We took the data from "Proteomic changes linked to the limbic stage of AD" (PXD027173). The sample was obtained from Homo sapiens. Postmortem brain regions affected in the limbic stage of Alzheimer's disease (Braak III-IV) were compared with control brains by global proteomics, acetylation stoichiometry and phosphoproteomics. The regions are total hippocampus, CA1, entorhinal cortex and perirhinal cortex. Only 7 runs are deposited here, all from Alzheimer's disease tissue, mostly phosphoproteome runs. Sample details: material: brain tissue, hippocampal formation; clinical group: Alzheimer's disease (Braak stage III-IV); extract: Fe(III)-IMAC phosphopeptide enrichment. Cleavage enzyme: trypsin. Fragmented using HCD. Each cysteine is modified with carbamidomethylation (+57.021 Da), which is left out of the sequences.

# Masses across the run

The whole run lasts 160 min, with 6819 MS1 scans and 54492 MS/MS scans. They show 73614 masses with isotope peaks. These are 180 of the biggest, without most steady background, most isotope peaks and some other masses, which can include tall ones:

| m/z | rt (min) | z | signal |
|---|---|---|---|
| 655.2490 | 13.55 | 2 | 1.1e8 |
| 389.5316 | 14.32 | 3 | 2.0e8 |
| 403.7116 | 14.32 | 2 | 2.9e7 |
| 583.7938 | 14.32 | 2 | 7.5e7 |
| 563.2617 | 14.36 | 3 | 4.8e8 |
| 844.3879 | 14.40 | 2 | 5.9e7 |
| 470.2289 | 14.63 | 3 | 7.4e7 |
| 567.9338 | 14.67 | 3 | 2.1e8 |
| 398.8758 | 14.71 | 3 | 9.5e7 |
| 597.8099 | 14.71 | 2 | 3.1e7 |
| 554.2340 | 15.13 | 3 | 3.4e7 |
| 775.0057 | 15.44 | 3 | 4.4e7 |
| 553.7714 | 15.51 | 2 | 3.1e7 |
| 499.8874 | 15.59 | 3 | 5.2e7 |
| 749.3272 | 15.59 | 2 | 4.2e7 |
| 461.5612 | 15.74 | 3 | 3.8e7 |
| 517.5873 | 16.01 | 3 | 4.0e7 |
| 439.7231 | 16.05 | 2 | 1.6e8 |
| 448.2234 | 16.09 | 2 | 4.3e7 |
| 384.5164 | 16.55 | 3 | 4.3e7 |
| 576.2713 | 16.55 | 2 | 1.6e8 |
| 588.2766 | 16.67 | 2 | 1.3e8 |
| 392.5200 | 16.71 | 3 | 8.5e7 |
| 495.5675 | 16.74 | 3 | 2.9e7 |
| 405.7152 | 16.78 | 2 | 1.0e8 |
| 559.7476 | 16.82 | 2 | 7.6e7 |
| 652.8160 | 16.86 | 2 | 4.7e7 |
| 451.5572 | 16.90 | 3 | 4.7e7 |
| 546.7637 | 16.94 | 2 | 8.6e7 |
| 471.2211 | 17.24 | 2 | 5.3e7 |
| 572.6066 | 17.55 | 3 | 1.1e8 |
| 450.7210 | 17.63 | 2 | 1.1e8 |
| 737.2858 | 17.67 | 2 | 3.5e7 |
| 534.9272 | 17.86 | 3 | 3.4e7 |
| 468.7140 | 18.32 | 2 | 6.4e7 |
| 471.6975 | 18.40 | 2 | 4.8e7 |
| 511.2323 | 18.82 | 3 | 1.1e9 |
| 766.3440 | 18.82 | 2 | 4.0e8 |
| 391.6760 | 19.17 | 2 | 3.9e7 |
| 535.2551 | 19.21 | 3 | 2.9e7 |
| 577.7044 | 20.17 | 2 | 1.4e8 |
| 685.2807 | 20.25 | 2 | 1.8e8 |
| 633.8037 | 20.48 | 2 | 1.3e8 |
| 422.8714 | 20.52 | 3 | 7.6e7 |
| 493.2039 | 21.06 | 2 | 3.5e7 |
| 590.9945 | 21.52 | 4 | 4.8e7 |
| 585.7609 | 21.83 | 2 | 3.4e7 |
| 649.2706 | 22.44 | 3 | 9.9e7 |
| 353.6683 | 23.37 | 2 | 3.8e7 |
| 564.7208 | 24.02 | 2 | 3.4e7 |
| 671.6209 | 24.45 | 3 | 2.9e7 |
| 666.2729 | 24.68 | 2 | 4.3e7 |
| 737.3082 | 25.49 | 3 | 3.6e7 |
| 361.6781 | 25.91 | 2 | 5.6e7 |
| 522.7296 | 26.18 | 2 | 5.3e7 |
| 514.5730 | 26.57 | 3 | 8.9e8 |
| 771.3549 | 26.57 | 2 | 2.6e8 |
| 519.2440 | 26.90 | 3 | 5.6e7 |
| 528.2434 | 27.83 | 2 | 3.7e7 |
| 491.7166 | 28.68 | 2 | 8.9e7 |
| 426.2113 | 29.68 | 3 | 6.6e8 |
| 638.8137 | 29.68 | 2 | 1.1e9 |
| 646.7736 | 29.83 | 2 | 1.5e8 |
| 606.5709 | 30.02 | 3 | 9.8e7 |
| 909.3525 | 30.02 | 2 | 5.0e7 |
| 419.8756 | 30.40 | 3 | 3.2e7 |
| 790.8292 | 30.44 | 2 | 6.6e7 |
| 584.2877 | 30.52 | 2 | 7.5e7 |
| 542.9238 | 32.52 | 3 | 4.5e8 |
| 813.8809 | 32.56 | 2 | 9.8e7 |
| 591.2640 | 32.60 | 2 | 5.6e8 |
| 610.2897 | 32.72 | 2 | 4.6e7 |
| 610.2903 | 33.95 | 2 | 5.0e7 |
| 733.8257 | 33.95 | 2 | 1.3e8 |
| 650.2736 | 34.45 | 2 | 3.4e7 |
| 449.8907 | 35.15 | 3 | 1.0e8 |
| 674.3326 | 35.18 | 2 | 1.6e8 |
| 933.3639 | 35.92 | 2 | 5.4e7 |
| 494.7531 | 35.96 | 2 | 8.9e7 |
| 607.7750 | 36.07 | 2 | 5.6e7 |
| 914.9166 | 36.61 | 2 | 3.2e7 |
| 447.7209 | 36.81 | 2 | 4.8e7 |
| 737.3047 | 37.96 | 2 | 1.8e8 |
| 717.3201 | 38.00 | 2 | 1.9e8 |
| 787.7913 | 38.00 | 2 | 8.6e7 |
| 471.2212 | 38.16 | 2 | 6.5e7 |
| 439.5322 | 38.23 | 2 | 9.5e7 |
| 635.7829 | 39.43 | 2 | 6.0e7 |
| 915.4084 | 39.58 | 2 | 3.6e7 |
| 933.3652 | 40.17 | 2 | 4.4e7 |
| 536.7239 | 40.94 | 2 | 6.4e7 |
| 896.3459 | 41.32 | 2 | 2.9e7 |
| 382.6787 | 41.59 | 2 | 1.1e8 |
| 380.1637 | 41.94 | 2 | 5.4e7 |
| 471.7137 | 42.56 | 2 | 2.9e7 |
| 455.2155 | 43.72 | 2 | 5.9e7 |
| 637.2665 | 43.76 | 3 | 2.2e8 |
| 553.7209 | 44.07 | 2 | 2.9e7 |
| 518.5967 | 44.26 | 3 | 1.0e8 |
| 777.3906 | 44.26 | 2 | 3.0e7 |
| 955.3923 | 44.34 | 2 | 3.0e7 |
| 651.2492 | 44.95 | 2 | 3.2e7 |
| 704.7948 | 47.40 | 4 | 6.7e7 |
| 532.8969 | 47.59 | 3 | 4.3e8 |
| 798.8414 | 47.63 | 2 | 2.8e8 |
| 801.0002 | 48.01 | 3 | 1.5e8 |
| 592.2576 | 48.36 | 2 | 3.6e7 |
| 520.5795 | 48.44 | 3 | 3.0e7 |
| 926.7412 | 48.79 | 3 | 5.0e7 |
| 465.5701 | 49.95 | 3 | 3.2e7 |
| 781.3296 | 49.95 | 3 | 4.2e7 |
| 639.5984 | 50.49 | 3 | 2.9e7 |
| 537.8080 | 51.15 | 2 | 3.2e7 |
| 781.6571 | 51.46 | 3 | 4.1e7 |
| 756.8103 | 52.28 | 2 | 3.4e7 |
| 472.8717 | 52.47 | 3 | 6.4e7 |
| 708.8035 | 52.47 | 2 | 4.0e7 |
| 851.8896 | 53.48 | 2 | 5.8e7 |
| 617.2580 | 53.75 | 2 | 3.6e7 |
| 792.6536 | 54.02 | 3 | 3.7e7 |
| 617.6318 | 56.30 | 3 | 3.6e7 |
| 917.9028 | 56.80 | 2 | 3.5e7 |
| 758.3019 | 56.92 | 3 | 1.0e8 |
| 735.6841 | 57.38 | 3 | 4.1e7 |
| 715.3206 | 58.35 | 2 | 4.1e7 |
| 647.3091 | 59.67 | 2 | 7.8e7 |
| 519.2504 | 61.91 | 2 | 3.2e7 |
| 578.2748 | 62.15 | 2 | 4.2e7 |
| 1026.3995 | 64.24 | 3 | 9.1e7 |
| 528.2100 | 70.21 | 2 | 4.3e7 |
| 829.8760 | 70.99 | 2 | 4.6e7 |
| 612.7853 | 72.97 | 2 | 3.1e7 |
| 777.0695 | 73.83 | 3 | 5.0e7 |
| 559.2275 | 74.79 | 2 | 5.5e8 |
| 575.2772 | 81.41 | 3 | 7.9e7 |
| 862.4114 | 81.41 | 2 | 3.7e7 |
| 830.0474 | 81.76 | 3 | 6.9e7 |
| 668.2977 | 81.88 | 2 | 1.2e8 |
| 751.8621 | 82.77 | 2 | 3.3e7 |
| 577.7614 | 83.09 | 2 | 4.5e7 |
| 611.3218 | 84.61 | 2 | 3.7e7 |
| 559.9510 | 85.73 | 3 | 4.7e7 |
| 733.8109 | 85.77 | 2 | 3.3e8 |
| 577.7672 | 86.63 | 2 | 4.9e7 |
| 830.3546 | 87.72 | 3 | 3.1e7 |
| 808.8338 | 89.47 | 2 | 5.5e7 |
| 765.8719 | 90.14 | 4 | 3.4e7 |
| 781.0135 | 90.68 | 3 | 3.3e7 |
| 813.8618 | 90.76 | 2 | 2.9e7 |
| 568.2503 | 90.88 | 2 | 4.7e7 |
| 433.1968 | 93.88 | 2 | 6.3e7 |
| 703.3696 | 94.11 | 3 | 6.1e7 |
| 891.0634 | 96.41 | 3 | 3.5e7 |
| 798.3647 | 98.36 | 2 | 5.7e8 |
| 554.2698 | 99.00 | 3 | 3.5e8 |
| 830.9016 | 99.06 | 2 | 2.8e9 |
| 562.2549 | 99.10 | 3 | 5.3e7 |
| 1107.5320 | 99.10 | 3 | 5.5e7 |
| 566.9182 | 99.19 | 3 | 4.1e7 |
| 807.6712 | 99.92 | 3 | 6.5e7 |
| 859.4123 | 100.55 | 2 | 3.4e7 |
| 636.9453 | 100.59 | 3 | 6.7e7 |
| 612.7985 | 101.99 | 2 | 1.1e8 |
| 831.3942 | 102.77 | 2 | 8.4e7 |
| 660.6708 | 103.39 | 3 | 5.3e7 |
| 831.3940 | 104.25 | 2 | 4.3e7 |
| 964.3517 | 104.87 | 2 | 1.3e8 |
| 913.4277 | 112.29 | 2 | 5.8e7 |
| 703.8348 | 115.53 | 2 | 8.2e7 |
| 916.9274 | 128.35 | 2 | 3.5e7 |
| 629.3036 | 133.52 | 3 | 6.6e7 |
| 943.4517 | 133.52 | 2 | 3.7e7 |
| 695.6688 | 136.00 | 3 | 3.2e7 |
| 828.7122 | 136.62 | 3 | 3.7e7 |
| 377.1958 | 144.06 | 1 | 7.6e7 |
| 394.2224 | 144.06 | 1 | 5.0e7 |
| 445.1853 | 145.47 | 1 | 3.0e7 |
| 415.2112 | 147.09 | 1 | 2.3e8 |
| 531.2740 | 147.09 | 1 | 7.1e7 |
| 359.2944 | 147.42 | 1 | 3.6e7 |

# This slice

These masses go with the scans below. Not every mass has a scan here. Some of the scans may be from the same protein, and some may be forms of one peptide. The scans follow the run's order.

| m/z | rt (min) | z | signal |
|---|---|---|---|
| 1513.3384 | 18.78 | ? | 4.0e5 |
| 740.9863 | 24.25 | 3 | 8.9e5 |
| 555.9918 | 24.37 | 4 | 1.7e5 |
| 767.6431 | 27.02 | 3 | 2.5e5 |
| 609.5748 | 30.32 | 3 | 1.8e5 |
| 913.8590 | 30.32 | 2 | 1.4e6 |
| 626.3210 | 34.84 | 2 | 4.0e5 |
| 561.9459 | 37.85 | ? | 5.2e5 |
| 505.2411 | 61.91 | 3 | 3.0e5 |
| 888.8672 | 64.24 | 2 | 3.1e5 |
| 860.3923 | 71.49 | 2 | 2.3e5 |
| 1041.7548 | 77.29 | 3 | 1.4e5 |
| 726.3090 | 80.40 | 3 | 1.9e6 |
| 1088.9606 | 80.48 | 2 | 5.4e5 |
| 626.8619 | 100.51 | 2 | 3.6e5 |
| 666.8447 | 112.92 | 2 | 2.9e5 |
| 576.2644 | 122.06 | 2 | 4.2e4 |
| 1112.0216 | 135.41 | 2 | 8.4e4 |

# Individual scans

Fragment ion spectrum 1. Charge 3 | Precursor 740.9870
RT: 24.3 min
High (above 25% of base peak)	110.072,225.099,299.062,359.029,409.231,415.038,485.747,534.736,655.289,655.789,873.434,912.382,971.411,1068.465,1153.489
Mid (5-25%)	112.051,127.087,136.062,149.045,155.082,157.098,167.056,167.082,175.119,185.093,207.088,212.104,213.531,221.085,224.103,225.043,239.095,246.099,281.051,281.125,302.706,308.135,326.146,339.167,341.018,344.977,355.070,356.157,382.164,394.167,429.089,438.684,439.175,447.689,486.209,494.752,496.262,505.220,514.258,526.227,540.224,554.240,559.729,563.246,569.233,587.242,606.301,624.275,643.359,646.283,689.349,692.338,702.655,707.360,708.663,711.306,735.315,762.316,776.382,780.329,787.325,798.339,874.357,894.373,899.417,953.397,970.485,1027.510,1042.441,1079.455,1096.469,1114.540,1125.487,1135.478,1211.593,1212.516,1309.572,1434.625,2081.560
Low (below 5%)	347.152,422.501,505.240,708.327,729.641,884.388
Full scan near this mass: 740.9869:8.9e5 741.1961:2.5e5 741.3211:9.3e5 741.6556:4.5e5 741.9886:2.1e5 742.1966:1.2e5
Candidate sequences:
- HSTPSNSSNPSGPPSPNS[+79.9663]PHR (confidence 0.85)
- HSTPSNSSNPSGPPS[+79.9663]PNSPHR (confidence 0.15)
Peak annotations under the best match: imm(H) = 110.072, int(GP-CO) = 127.087, int(GP) = 155.082, int(PS-CO) = 157.098, int(PS-H2O) = 167.082, y1 = 175.119, int(PS) = 185.093, b2-H2O = 207.088, b4++ = 212.104, b2 = 225.099, b3-H2O = 308.135, b3 = 326.146, int(PSGP) = 339.167, b7-H2O++ = 347.152, b7++ = 356.157, y6++ = 394.167, y3 = 409.231, b9-H2O++ = 447.689, y9-H3PO4++ = 485.747, y8++ = 486.209, b10++ = 505.220, y10-H3PO4++ = 514.258, y9-NH3++ = 526.227, y9++ = 534.736, b11-NH3++ = 540.224, y10-H2O++ = 554.240, y10++ = 563.246, int(PSNSSN) = 587.242, y12-H3PO4++ = 606.301, b6 = 624.275, y12-H2O++ = 646.283, y12++ = 655.289, y12++ isotope = 655.789, y6-H3PO4 = 689.349, parent-H3PO4+++ = 708.327, b7 = 711.306, parent-NH3+++ = 735.315, y7-H3PO4 = 776.382, b8-H2O = 780.329, y6 = 787.325, b8 = 798.339, y8-H3PO4 = 873.434, y7 = 874.357, a9 = 884.388, b9-H2O = 894.373, y18-H3PO4++ = 899.417, b9 = 912.382, y8-H2O = 953.397, y9-H3PO4 = 970.485, y8 = 971.411, y10-H3PO4 = 1027.510, y20++ = 1042.441, y9 = 1068.465, b11 = 1096.469, y11-H3PO4 = 1114.540, y10 = 1125.487, b12-H2O = 1135.478, b12 = 1153.489, y12-H3PO4 = 1211.593, y11 = 1212.516, y12 = 1309.572, b15 = 1434.625

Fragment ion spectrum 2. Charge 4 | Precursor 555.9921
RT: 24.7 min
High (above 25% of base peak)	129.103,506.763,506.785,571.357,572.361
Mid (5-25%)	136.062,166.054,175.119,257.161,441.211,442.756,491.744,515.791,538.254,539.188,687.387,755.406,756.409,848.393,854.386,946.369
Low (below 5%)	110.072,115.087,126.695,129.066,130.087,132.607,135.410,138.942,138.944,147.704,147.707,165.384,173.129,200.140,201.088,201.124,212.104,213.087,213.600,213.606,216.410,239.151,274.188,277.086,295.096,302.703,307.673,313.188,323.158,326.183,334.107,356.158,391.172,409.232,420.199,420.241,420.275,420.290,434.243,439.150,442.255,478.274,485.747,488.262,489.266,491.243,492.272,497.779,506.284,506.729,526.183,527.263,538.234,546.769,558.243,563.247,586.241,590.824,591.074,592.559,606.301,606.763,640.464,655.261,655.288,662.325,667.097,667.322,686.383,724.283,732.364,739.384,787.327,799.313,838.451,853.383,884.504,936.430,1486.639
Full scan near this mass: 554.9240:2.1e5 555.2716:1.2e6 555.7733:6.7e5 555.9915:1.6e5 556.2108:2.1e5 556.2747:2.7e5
Same neutral mass as scan 1, in a different charge state and at about the same time. Recurring here: that scan's b4++, b7++, y1, y3, y6, y10++ and y12++.
Candidate sequences:
- HSTPSNSSNPSGPPSPNS[+79.9663]PHR (confidence 0.85)
- HSTPSNSSNPSGPPS[+79.9663]PNSPHR (confidence 0.05)
Peak annotations under the best match: imm(H) = 110.072, y1 = 175.119, b4++ = 212.104, b7++ = 356.158, y3 = 409.232, y9-H3PO4++ = 485.747, y10++ = 563.247, y12-H3PO4++ = 606.301, y11++ = 606.763, y12++ = 655.288, y6 = 787.327

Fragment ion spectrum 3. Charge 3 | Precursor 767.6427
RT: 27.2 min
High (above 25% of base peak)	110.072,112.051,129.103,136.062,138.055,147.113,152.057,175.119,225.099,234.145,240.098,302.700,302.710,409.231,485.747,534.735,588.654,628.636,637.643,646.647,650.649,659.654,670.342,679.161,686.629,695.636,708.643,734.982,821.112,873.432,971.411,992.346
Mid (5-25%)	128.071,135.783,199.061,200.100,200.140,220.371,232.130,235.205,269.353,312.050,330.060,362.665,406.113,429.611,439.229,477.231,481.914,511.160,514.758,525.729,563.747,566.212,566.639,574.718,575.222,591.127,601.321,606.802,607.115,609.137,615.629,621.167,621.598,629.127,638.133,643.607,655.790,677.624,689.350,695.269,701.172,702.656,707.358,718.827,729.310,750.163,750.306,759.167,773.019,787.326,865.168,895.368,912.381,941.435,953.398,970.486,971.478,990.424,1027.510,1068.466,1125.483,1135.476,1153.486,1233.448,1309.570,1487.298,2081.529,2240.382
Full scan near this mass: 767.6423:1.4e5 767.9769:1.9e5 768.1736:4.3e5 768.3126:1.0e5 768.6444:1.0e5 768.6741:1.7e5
Candidate sequences:
- HST[+79.9663]PSNSSNPSGPPSPNS[+79.9663]PHR (confidence 0.45)
- HSTPSNSSNPS[+79.9663]GPPSPNS[+79.9663]PHR (confidence 0.30)
- HSTPS[+79.9663]NSSNPSGPPSPNS[+79.9663]PHR (confidence 0.05)
Peak annotations under the best match: imm(H) = 110.072, y1 = 175.119, b2 = 225.099, b3 = 406.113, y3 = 409.231, y9-H3PO4++ = 485.747, y9-H2O++ = 525.729, y9++ = 534.735, y6-H3PO4 = 689.350, parent-H3PO4+++ = 734.982, y6 = 787.326, y8-H3PO4 = 873.432, y8-H2O = 953.398, y9-H3PO4 = 970.486, y8 = 971.411, b9 = 992.346, y10-H3PO4 = 1027.510, y9 = 1068.466, y10 = 1125.483, b12-H3PO4 = 1135.476, b12 = 1233.448, y12 = 1309.570

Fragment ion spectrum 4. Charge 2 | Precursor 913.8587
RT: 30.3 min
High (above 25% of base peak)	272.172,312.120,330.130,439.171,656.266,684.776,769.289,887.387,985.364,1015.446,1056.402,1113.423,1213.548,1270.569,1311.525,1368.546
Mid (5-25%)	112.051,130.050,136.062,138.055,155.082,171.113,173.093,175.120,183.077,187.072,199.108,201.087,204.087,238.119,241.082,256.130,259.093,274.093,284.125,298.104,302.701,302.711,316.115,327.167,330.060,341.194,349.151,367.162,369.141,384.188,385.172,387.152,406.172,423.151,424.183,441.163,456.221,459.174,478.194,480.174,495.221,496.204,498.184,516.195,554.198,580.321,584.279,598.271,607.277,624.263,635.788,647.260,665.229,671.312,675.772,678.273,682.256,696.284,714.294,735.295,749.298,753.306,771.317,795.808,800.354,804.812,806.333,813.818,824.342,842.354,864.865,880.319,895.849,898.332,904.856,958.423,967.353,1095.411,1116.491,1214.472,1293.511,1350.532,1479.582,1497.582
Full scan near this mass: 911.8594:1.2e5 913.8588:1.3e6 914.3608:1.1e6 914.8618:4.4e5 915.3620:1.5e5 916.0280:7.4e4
Candidate sequences:
- EAEEGPTGASESQDS[+79.9663]PR (confidence 0.99)
Peak annotations: int(GP) = 155.082, int(PT-CO) = 171.113, a2 = 173.093, y1 = 175.120, b2-H2O = 183.077, int(EG) = 187.072, int(PT) = 199.108, b2 = 201.087, int(GPT-H2O) = 238.119, int(EE-H2O) = 241.082, int(GPT) = 256.130, int(EE) = 259.093, y2 = 272.172, int(EGP) = 284.125, int(EEG-H2O) = 298.104, b3-H2O = 312.120, int(EEG) = 316.115, int(PTGA) = 327.167, b3 = 330.130, y3-H3PO4 = 341.194, int(EGPT) = 385.172, int(AEEG) = 387.152, y3 = 439.171, b4-H2O = 441.163, y4-H3PO4 = 456.221, b4 = 459.174, b5-H2O = 498.184, b5 = 516.195, y4 = 554.198, y5-H3PO4 = 584.279, y12-H3PO4++ = 607.277, y13-H3PO4++ = 635.788, y12-H2O++ = 647.260, y12++ = 656.266, y5-NH3 = 665.229, y6-H3PO4 = 671.312, y13-H2O++ = 675.772, y5 = 682.256, y13++ = 684.776, b7-H2O = 696.284, b7 = 714.294, y14++ = 749.298, b8-H2O = 753.306, y6 = 769.289, b8 = 771.317, y7-H3PO4 = 800.354, y15-H2O++ = 804.812, y15++ = 813.818, b9-H2O = 824.342, b9 = 842.354, parent-H3PO4++ = 864.865, y7-H2O = 880.319, y8-H3PO4 = 887.387, y7 = 898.332, parent-H2O++ = 904.856, y9-H3PO4 = 958.423, y8-H2O = 967.353, y8 = 985.364, y10-H3PO4 = 1015.446, y9 = 1056.402, y10-H2O = 1095.411, y10 = 1113.423, y11-H3PO4 = 1116.491, y12-H3PO4 = 1213.548, y11 = 1214.472, y13-H3PO4 = 1270.569, y12-H2O = 1293.511, y12 = 1311.525, y13-H2O = 1350.532, y13 = 1368.546, y14-H2O = 1479.582, y14 = 1497.582

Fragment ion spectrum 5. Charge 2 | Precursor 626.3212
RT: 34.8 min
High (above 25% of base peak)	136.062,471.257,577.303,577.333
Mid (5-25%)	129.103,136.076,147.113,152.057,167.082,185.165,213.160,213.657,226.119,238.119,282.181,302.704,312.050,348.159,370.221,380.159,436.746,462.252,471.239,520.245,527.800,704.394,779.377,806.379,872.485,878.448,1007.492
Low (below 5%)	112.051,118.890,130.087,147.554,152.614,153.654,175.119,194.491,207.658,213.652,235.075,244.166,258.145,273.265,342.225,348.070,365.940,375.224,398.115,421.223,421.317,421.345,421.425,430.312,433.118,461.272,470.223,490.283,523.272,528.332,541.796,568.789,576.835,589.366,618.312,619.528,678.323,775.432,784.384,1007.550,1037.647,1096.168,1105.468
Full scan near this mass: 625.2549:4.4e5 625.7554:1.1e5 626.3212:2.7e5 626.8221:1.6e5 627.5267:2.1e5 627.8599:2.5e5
Candidate sequences:
- VLS[+79.9663]PADKTNVK (confidence 0.99)
Peak annotations: y1-H2O = 129.103, y1-NH3 = 130.087, y1 = 147.113, a2 = 185.165, b2 = 213.160, b3-H3PO4 = 282.181, b3 = 380.159, y8++ = 436.746, y4 = 461.272, y9-H3PO4++ = 471.257, y9++ = 520.245, y10-H3PO4++ = 527.800, parent-H3PO4++ = 577.333, y5 = 589.366, y6 = 704.394, y7 = 775.432, y8 = 872.485, b10-H3PO4 = 1007.550

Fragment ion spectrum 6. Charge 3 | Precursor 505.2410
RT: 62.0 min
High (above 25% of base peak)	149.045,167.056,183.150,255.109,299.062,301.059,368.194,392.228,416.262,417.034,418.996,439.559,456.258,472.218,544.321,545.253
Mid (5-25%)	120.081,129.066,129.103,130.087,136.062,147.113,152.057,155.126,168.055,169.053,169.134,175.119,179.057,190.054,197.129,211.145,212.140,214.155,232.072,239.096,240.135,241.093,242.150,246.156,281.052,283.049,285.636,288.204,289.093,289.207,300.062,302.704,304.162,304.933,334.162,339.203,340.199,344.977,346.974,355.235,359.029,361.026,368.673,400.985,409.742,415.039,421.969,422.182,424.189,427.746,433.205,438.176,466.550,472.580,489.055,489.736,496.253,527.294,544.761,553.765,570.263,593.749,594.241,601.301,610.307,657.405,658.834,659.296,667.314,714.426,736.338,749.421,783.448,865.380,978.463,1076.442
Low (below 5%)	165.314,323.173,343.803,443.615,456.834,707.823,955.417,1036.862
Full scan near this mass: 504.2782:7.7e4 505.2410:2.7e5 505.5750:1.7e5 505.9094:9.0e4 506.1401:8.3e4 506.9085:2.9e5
Candidate sequences:
- VPLQLES[+79.9663]PHEER (confidence 0.99)
Peak annotations: a2 = 169.134, y1 = 175.119, b2 = 197.129, y4++ = 285.636, y2 = 304.162, y5++ = 334.162, y6-H3PO4++ = 368.673, y3 = 433.205, y11+++ = 472.218, parent-H3PO4+++ = 472.580, y8-H3PO4++ = 489.736, y9-H3PO4++ = 553.765, y4 = 570.263, y9-H2O++ = 593.749, y9-NH3++ = 594.241, y10-H3PO4++ = 610.307, y11-H3PO4++ = 658.834, y10++ = 659.296, y5 = 667.314, y11++ = 707.823, y6-H3PO4 = 736.338, b7-H3PO4 = 749.421, y7-H3PO4 = 865.380, y8-H3PO4 = 978.463, y8 = 1076.442

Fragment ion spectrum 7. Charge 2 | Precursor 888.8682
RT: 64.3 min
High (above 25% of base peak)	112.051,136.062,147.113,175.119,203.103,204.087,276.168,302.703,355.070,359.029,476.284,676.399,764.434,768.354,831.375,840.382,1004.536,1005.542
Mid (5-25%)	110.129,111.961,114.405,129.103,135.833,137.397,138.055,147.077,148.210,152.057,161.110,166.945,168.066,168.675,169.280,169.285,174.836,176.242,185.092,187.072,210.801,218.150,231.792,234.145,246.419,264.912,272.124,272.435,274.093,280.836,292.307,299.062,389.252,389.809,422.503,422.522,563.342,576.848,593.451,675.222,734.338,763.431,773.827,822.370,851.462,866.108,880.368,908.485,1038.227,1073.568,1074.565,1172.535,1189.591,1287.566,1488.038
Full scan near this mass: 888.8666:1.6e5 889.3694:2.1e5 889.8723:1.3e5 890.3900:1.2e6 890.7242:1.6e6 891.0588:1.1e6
Candidate sequences:
- GSSGDSDS[+79.9663]PGSSSLSLTR (confidence 0.85)
Peak annotations: y1 = 175.119, y2 = 276.168, y3 = 389.252, y4 = 476.284, b8-H3PO4 = 675.222, y6 = 676.399, y7 = 763.431, y10 = 1004.536, y11-H3PO4 = 1073.568, y11-H3PO4 isotope = 1074.565

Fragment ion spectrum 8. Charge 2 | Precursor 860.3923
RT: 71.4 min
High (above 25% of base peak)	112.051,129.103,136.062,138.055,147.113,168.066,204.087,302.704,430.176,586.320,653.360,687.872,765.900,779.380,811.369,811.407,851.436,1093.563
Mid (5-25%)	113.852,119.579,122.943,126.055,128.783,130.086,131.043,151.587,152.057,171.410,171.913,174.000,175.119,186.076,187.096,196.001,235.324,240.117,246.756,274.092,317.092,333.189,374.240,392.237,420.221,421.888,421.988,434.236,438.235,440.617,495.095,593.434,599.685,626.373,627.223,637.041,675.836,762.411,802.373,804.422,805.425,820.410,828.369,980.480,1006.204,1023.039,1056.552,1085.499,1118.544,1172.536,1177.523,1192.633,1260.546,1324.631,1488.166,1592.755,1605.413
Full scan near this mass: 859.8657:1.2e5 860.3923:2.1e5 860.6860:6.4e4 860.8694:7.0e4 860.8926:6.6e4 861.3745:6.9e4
Candidate sequences:
- SCS[+79.9663]LVLEHQPDNIK (confidence 0.80)
- S[+79.9663]CSLVLEHQPDNIK (confidence 0.20)
Peak annotations under the best match: y1-H2O = 129.103, y1-NH3 = 130.086, y1 = 147.113, b3-H3PO4 = 317.092, y3 = 374.240, b4-H3PO4 = 430.176, y5 = 586.320, b5 = 627.223, y11++ = 653.360, y12-H3PO4++ = 687.872, parent-H3PO4++ = 811.407, y7 = 851.436, y8 = 980.480, y9 = 1093.563, y10 = 1192.633

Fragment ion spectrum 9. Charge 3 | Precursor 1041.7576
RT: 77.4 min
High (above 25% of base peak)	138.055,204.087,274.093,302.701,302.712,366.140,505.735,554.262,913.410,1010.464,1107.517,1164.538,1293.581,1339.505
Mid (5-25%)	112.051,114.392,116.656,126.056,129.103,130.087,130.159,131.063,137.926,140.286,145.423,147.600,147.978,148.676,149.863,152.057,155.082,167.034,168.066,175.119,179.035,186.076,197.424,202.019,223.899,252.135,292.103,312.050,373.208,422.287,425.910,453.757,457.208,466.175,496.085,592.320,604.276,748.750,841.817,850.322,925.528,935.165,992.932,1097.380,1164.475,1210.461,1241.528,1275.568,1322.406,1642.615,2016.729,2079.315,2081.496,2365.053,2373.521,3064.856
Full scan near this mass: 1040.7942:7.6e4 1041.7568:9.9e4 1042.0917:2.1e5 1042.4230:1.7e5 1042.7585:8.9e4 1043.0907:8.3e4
Candidate sequences:
- S[+79.9663]TSVDHSSTDLESTDGMEGPPPPDACPEK (confidence 0.40)
- STS[+79.9663]VDHSSTDLESTDGMEGPPPPDACPEK (confidence 0.15)
- ST[+79.9663]SVDHSSTDLESTDGMEGPPPPDACPEK (confidence 0.10)
- STSVDHS[+79.9663]STDLESTDGMEGPPPPDACPEK (confidence 0.10)
Peak annotations under the best match: y1-H2O = 129.103, y1-NH3 = 130.087, int(GP) = 155.082, int(GPP) = 252.135, y3 = 373.208, y8++ = 457.208, y9++ = 505.735, y10++ = 554.262, y5 = 604.276, b16++ = 850.322, y8 = 913.410, y9 = 1010.464, b10 = 1097.380, y10 = 1107.517, y11 = 1164.538, b11 = 1210.461, b12-H3PO4 = 1241.528, y12-H2O = 1275.568, y12 = 1293.581, b12 = 1339.505, b15 = 1642.615, b19 = 2016.729

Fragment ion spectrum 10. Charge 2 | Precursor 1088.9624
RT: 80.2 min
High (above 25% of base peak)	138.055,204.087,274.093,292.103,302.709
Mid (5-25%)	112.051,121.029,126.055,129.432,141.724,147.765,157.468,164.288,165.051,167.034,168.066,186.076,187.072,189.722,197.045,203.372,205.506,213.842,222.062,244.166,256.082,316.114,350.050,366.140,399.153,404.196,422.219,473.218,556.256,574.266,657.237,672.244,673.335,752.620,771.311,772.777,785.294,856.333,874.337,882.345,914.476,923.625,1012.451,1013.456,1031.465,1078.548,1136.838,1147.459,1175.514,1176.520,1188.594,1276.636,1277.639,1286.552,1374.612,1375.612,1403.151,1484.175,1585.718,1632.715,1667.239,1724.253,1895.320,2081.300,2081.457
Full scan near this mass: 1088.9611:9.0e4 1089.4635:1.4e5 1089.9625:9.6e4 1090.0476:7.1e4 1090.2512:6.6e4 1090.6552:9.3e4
Candidate sequences:
- ETEGEEQAQYLQVTS[+79.9663]CPK (confidence 0.90)
- ETEGEEQAQYLQVT[+79.9663]SCPK (confidence 0.05)
Peak annotations under the best match: y2 = 244.166, int(EGE) = 316.114, b4-H2O = 399.153, y3 = 404.196, y4-H3PO4 = 473.218, y5-H3PO4 = 574.266, b6-H2O = 657.237, y5 = 672.244, y6-H3PO4 = 673.335, y6 = 771.311, b7-H2O = 785.294, b8-H2O = 856.333, b8 = 874.337, y7-NH3 = 882.345, y8-H3PO4 = 914.476, y8 = 1012.451, y8 isotope = 1013.456, b10-H2O = 1147.459, y9 = 1175.514, y9 isotope = 1176.520, y11-H3PO4 = 1276.636, y11-H3PO4 isotope = 1277.639, y10-NH3 = 1286.552, y11 = 1374.612

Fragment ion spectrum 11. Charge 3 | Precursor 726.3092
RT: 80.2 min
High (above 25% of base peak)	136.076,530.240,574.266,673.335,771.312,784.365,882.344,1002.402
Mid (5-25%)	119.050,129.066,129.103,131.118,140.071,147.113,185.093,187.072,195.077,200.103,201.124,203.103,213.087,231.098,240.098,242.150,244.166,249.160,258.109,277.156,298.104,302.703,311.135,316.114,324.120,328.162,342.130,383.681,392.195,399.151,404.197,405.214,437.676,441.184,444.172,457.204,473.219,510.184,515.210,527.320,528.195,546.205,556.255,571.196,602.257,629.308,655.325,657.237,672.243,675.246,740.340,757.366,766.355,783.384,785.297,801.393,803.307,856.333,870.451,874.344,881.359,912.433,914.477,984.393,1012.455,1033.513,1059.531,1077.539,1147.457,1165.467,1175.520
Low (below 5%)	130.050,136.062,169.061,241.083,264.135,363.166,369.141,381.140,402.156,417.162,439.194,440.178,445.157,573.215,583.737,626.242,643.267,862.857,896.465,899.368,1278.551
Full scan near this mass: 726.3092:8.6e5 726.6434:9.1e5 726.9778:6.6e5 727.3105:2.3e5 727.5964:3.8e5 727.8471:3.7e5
The same neutral mass as scan 10, in a different charge state and at about the same time. The peaks in common include scan 10's b8, y2, y3, y5, y6, y8 and y9.
Candidate sequences:
- ETEGEEQAQYLQVTS[+79.9663]CPK (confidence 0.99)
Peak annotations: y1-H2O = 129.103, imm(Y) = 136.076, y1 = 147.113, int(EG-H2O) = 169.061, int(EG) = 187.072, int(QA) = 200.103, int(VT) = 201.124, a2 = 203.103, b2-H2O = 213.087, b2 = 231.098, int(EQ-H2O) = 240.098, int(LQ) = 242.150, y2 = 244.166, int(YL-CO) = 249.160, int(EQ) = 258.109, int(YL) = 277.156, int(EGE-H2O) = 298.104, int(EGE) = 316.114, int(QAQ) = 328.162, b3-H2O = 342.130, int(AQY) = 363.166, b4-H2O = 399.151, y3 = 404.197, int(QYL) = 405.214, b4 = 417.162, y7-H2O++ = 441.184, int(GEEQ) = 444.172, int(EGEE) = 445.157, int(EQAQ) = 457.204, y4-H3PO4 = 473.219, b5-H2O = 528.195, b5 = 546.205, y4 = 571.196, y5-H3PO4 = 574.266, b6-H2O = 657.237, y5 = 672.243, y6-H3PO4 = 673.335, b6 = 675.246, y6 = 771.312, b7-H2O = 785.297, y7-H3PO4 = 801.393, b7 = 803.307, b8-H2O = 856.333, b8 = 874.344, y7-H2O = 881.359, y7-NH3 = 882.344, y7 = 899.368, y8-H3PO4 = 914.477, b9-H2O = 984.393, b9 = 1002.402, y8 = 1012.455, y9-H3PO4 = 1077.539, b10-H2O = 1147.457, b10 = 1165.467, y9 = 1175.520, b11 = 1278.551

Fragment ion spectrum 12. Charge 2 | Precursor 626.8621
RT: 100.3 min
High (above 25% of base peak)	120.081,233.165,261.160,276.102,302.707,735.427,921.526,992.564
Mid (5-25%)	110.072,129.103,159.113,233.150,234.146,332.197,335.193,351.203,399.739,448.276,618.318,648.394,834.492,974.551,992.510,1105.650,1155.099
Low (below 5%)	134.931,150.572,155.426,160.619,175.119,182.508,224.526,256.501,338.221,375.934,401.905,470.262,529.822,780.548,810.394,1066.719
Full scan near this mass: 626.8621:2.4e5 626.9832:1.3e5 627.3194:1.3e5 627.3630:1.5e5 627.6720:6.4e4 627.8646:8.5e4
Candidate sequences:
- FLASVSTVLTSK (confidence 0.99)
Peak annotations: imm(F) = 120.081, y1-H2O = 129.103, a2 = 233.165, y2 = 234.146, b2 = 261.160, b3 = 332.197, y3 = 335.193, y4 = 448.276, y6 = 648.394, y7 = 735.427, y8 = 834.492, y9 = 921.526, y10-H2O = 974.551, y10 = 992.564, y11 = 1105.650

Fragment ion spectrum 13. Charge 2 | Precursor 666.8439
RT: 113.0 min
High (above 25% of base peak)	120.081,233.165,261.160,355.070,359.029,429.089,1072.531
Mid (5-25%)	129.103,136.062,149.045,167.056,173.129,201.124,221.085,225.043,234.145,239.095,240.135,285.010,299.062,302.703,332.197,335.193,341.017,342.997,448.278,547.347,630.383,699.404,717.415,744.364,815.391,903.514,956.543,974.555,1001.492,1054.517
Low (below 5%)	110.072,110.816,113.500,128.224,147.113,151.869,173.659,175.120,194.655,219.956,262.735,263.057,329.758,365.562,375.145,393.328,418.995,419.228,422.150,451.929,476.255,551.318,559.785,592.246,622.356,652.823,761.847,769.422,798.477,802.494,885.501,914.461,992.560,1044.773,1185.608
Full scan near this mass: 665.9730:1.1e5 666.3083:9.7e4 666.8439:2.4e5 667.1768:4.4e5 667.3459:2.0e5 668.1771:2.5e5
Relative to scan 12, the neutral mass is about 79.96 Da heavier. Shared peaks include that scan's b2, b3, y2, y3 and y4. Shifted by that mass: that scan's y7 to 815.391, y8 to 914.461, y9 to 1001.492, y10 to 1072.531, y11 to 1185.608.
Candidate sequences:
- FLASVS[+79.9663]TVLTSK (confidence 0.60)
- FLASVST[+79.9663]VLTSK (confidence 0.40)
Peak annotations under the best match: imm(F) = 120.081, y1-H2O = 129.103, y1 = 147.113, int(TV-CO) = 173.129, int(TV) = 201.124, a2 = 233.165, y2 = 234.145, b2 = 261.160, b3 = 332.197, y3 = 335.193, b4 = 419.228, y4 = 448.278, y5 = 547.347, y6-H2O = 630.383, y7-H3PO4 = 717.415, y7 = 815.391, y9-H3PO4 = 903.514, y8 = 914.461, y10-H3PO4 = 974.555, y9 = 1001.492, y10-H2O = 1054.517, y10 = 1072.531, y11 = 1185.608

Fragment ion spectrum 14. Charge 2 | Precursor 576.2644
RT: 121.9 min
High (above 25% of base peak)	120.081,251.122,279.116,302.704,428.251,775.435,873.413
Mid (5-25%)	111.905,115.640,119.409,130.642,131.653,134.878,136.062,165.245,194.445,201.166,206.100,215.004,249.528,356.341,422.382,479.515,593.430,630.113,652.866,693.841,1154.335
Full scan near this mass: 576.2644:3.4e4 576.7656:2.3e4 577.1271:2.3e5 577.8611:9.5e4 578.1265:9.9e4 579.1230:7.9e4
Candidate sequences:
- MFLSFPTT[+79.9663]K (confidence 0.55)
- MFLSFPT[+79.9663]TK (confidence 0.30)
- MFLS[+79.9663]FPTTK (confidence 0.05)
Peak annotations under the best match: imm(F) = 120.081, a2 = 251.122, b2 = 279.116, y4-H3PO4 = 428.251, y7-H3PO4 = 775.435, y7 = 873.413

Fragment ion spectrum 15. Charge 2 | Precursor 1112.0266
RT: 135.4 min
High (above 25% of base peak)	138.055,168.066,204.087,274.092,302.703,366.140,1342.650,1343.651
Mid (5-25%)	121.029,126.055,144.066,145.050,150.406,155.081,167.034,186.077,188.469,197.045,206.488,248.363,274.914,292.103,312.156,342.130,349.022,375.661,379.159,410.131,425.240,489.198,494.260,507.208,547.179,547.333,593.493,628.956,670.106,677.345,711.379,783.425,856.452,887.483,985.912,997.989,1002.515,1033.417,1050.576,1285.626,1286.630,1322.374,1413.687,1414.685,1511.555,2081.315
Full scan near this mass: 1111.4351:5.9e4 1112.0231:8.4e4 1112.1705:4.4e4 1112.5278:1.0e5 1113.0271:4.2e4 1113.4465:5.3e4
Candidate sequences:
- S[+79.9663]LELSSLAGPGEDPLSADSLGK (confidence 0.90)
Peak annotations: b3-H3PO4 = 312.156, b3 = 410.131, b4-H3PO4 = 425.240, y7 = 677.345, b8-H3PO4 = 783.425, y9 = 887.483, y10 = 1002.515, y13 = 1285.626, y13 isotope = 1286.630, y14 = 1342.650, y14 isotope = 1343.651, y15 = 1413.687, y15 isotope = 1414.685

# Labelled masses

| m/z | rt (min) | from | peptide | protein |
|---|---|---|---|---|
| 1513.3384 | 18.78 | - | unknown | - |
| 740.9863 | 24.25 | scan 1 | HSTPSNSSNPSGPPSPNS[+79.9663]PHR (site uncertain) | CDC42BPB |
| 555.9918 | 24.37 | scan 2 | HSTPSNSSNPSGPPSPNS[+79.9663]PHR (site uncertain) | CDC42BPB |
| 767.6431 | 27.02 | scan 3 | HST[+79.9663]PSNSSNPSGPPSPNS[+79.9663]PHR (only a guess) | CDC42BPB, if the peptide is right |
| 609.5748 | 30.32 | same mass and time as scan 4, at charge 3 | EAEEGPTGASESQDS[+79.9663]PR | SH3PXD2A |
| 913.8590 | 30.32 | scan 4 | EAEEGPTGASESQDS[+79.9663]PR | SH3PXD2A |
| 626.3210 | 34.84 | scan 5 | VLS[+79.9663]PADKTNVK | HBA1 (or a close relative) |
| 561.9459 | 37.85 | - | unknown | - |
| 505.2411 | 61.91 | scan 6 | VPLQLES[+79.9663]PHEER | DGKH |
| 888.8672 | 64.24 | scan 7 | GSSGDSDS[+79.9663]PGSSSLSLTR | SH3PXD2A |
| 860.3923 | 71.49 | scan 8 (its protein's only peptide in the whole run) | SCS[+79.9663]LVLEHQPDNIK (site uncertain) | FKBP8 (rests on one peptide) |
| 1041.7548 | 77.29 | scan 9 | S[+79.9663]TSVDHSSTDLESTDGMEGPPPPDACPEK (only a guess) | KIAA1671, if the peptide is right |
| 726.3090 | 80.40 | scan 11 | ETEGEEQAQYLQVTS[+79.9663]CPK | KCNA2 |
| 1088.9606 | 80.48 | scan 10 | ETEGEEQAQYLQVTS[+79.9663]CPK (site uncertain) | KCNA2 |
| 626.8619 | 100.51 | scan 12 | FLASVSTVLTSK | HBA1 (or a close relative) |
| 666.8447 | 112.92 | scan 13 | FLASVS[+79.9663]TVLTSK (site uncertain) | HBA1 (or a close relative) |
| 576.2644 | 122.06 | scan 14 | MFLSFPTT[+79.9663]K (site uncertain) | HBA1 (or a close relative) |
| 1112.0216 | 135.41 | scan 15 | S[+79.9663]LELSSLAGPGEDPLSADSLGK | MTMR3 |

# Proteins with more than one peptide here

- Scans 4 and 7: 2 peptides of SH3 and PX domain-containing protein 2A (SH3PXD2A, Q5TCZ1). These scans cover residues 533-549 and 637-654 of its 1133 residues.
- Scans 5, 12, 13 and 14: 3 peptides of Hemoglobin subunit alpha (HBA1, P69905). These scans cover residues 2-12, 33-41 and 129-140 of its 142 residues.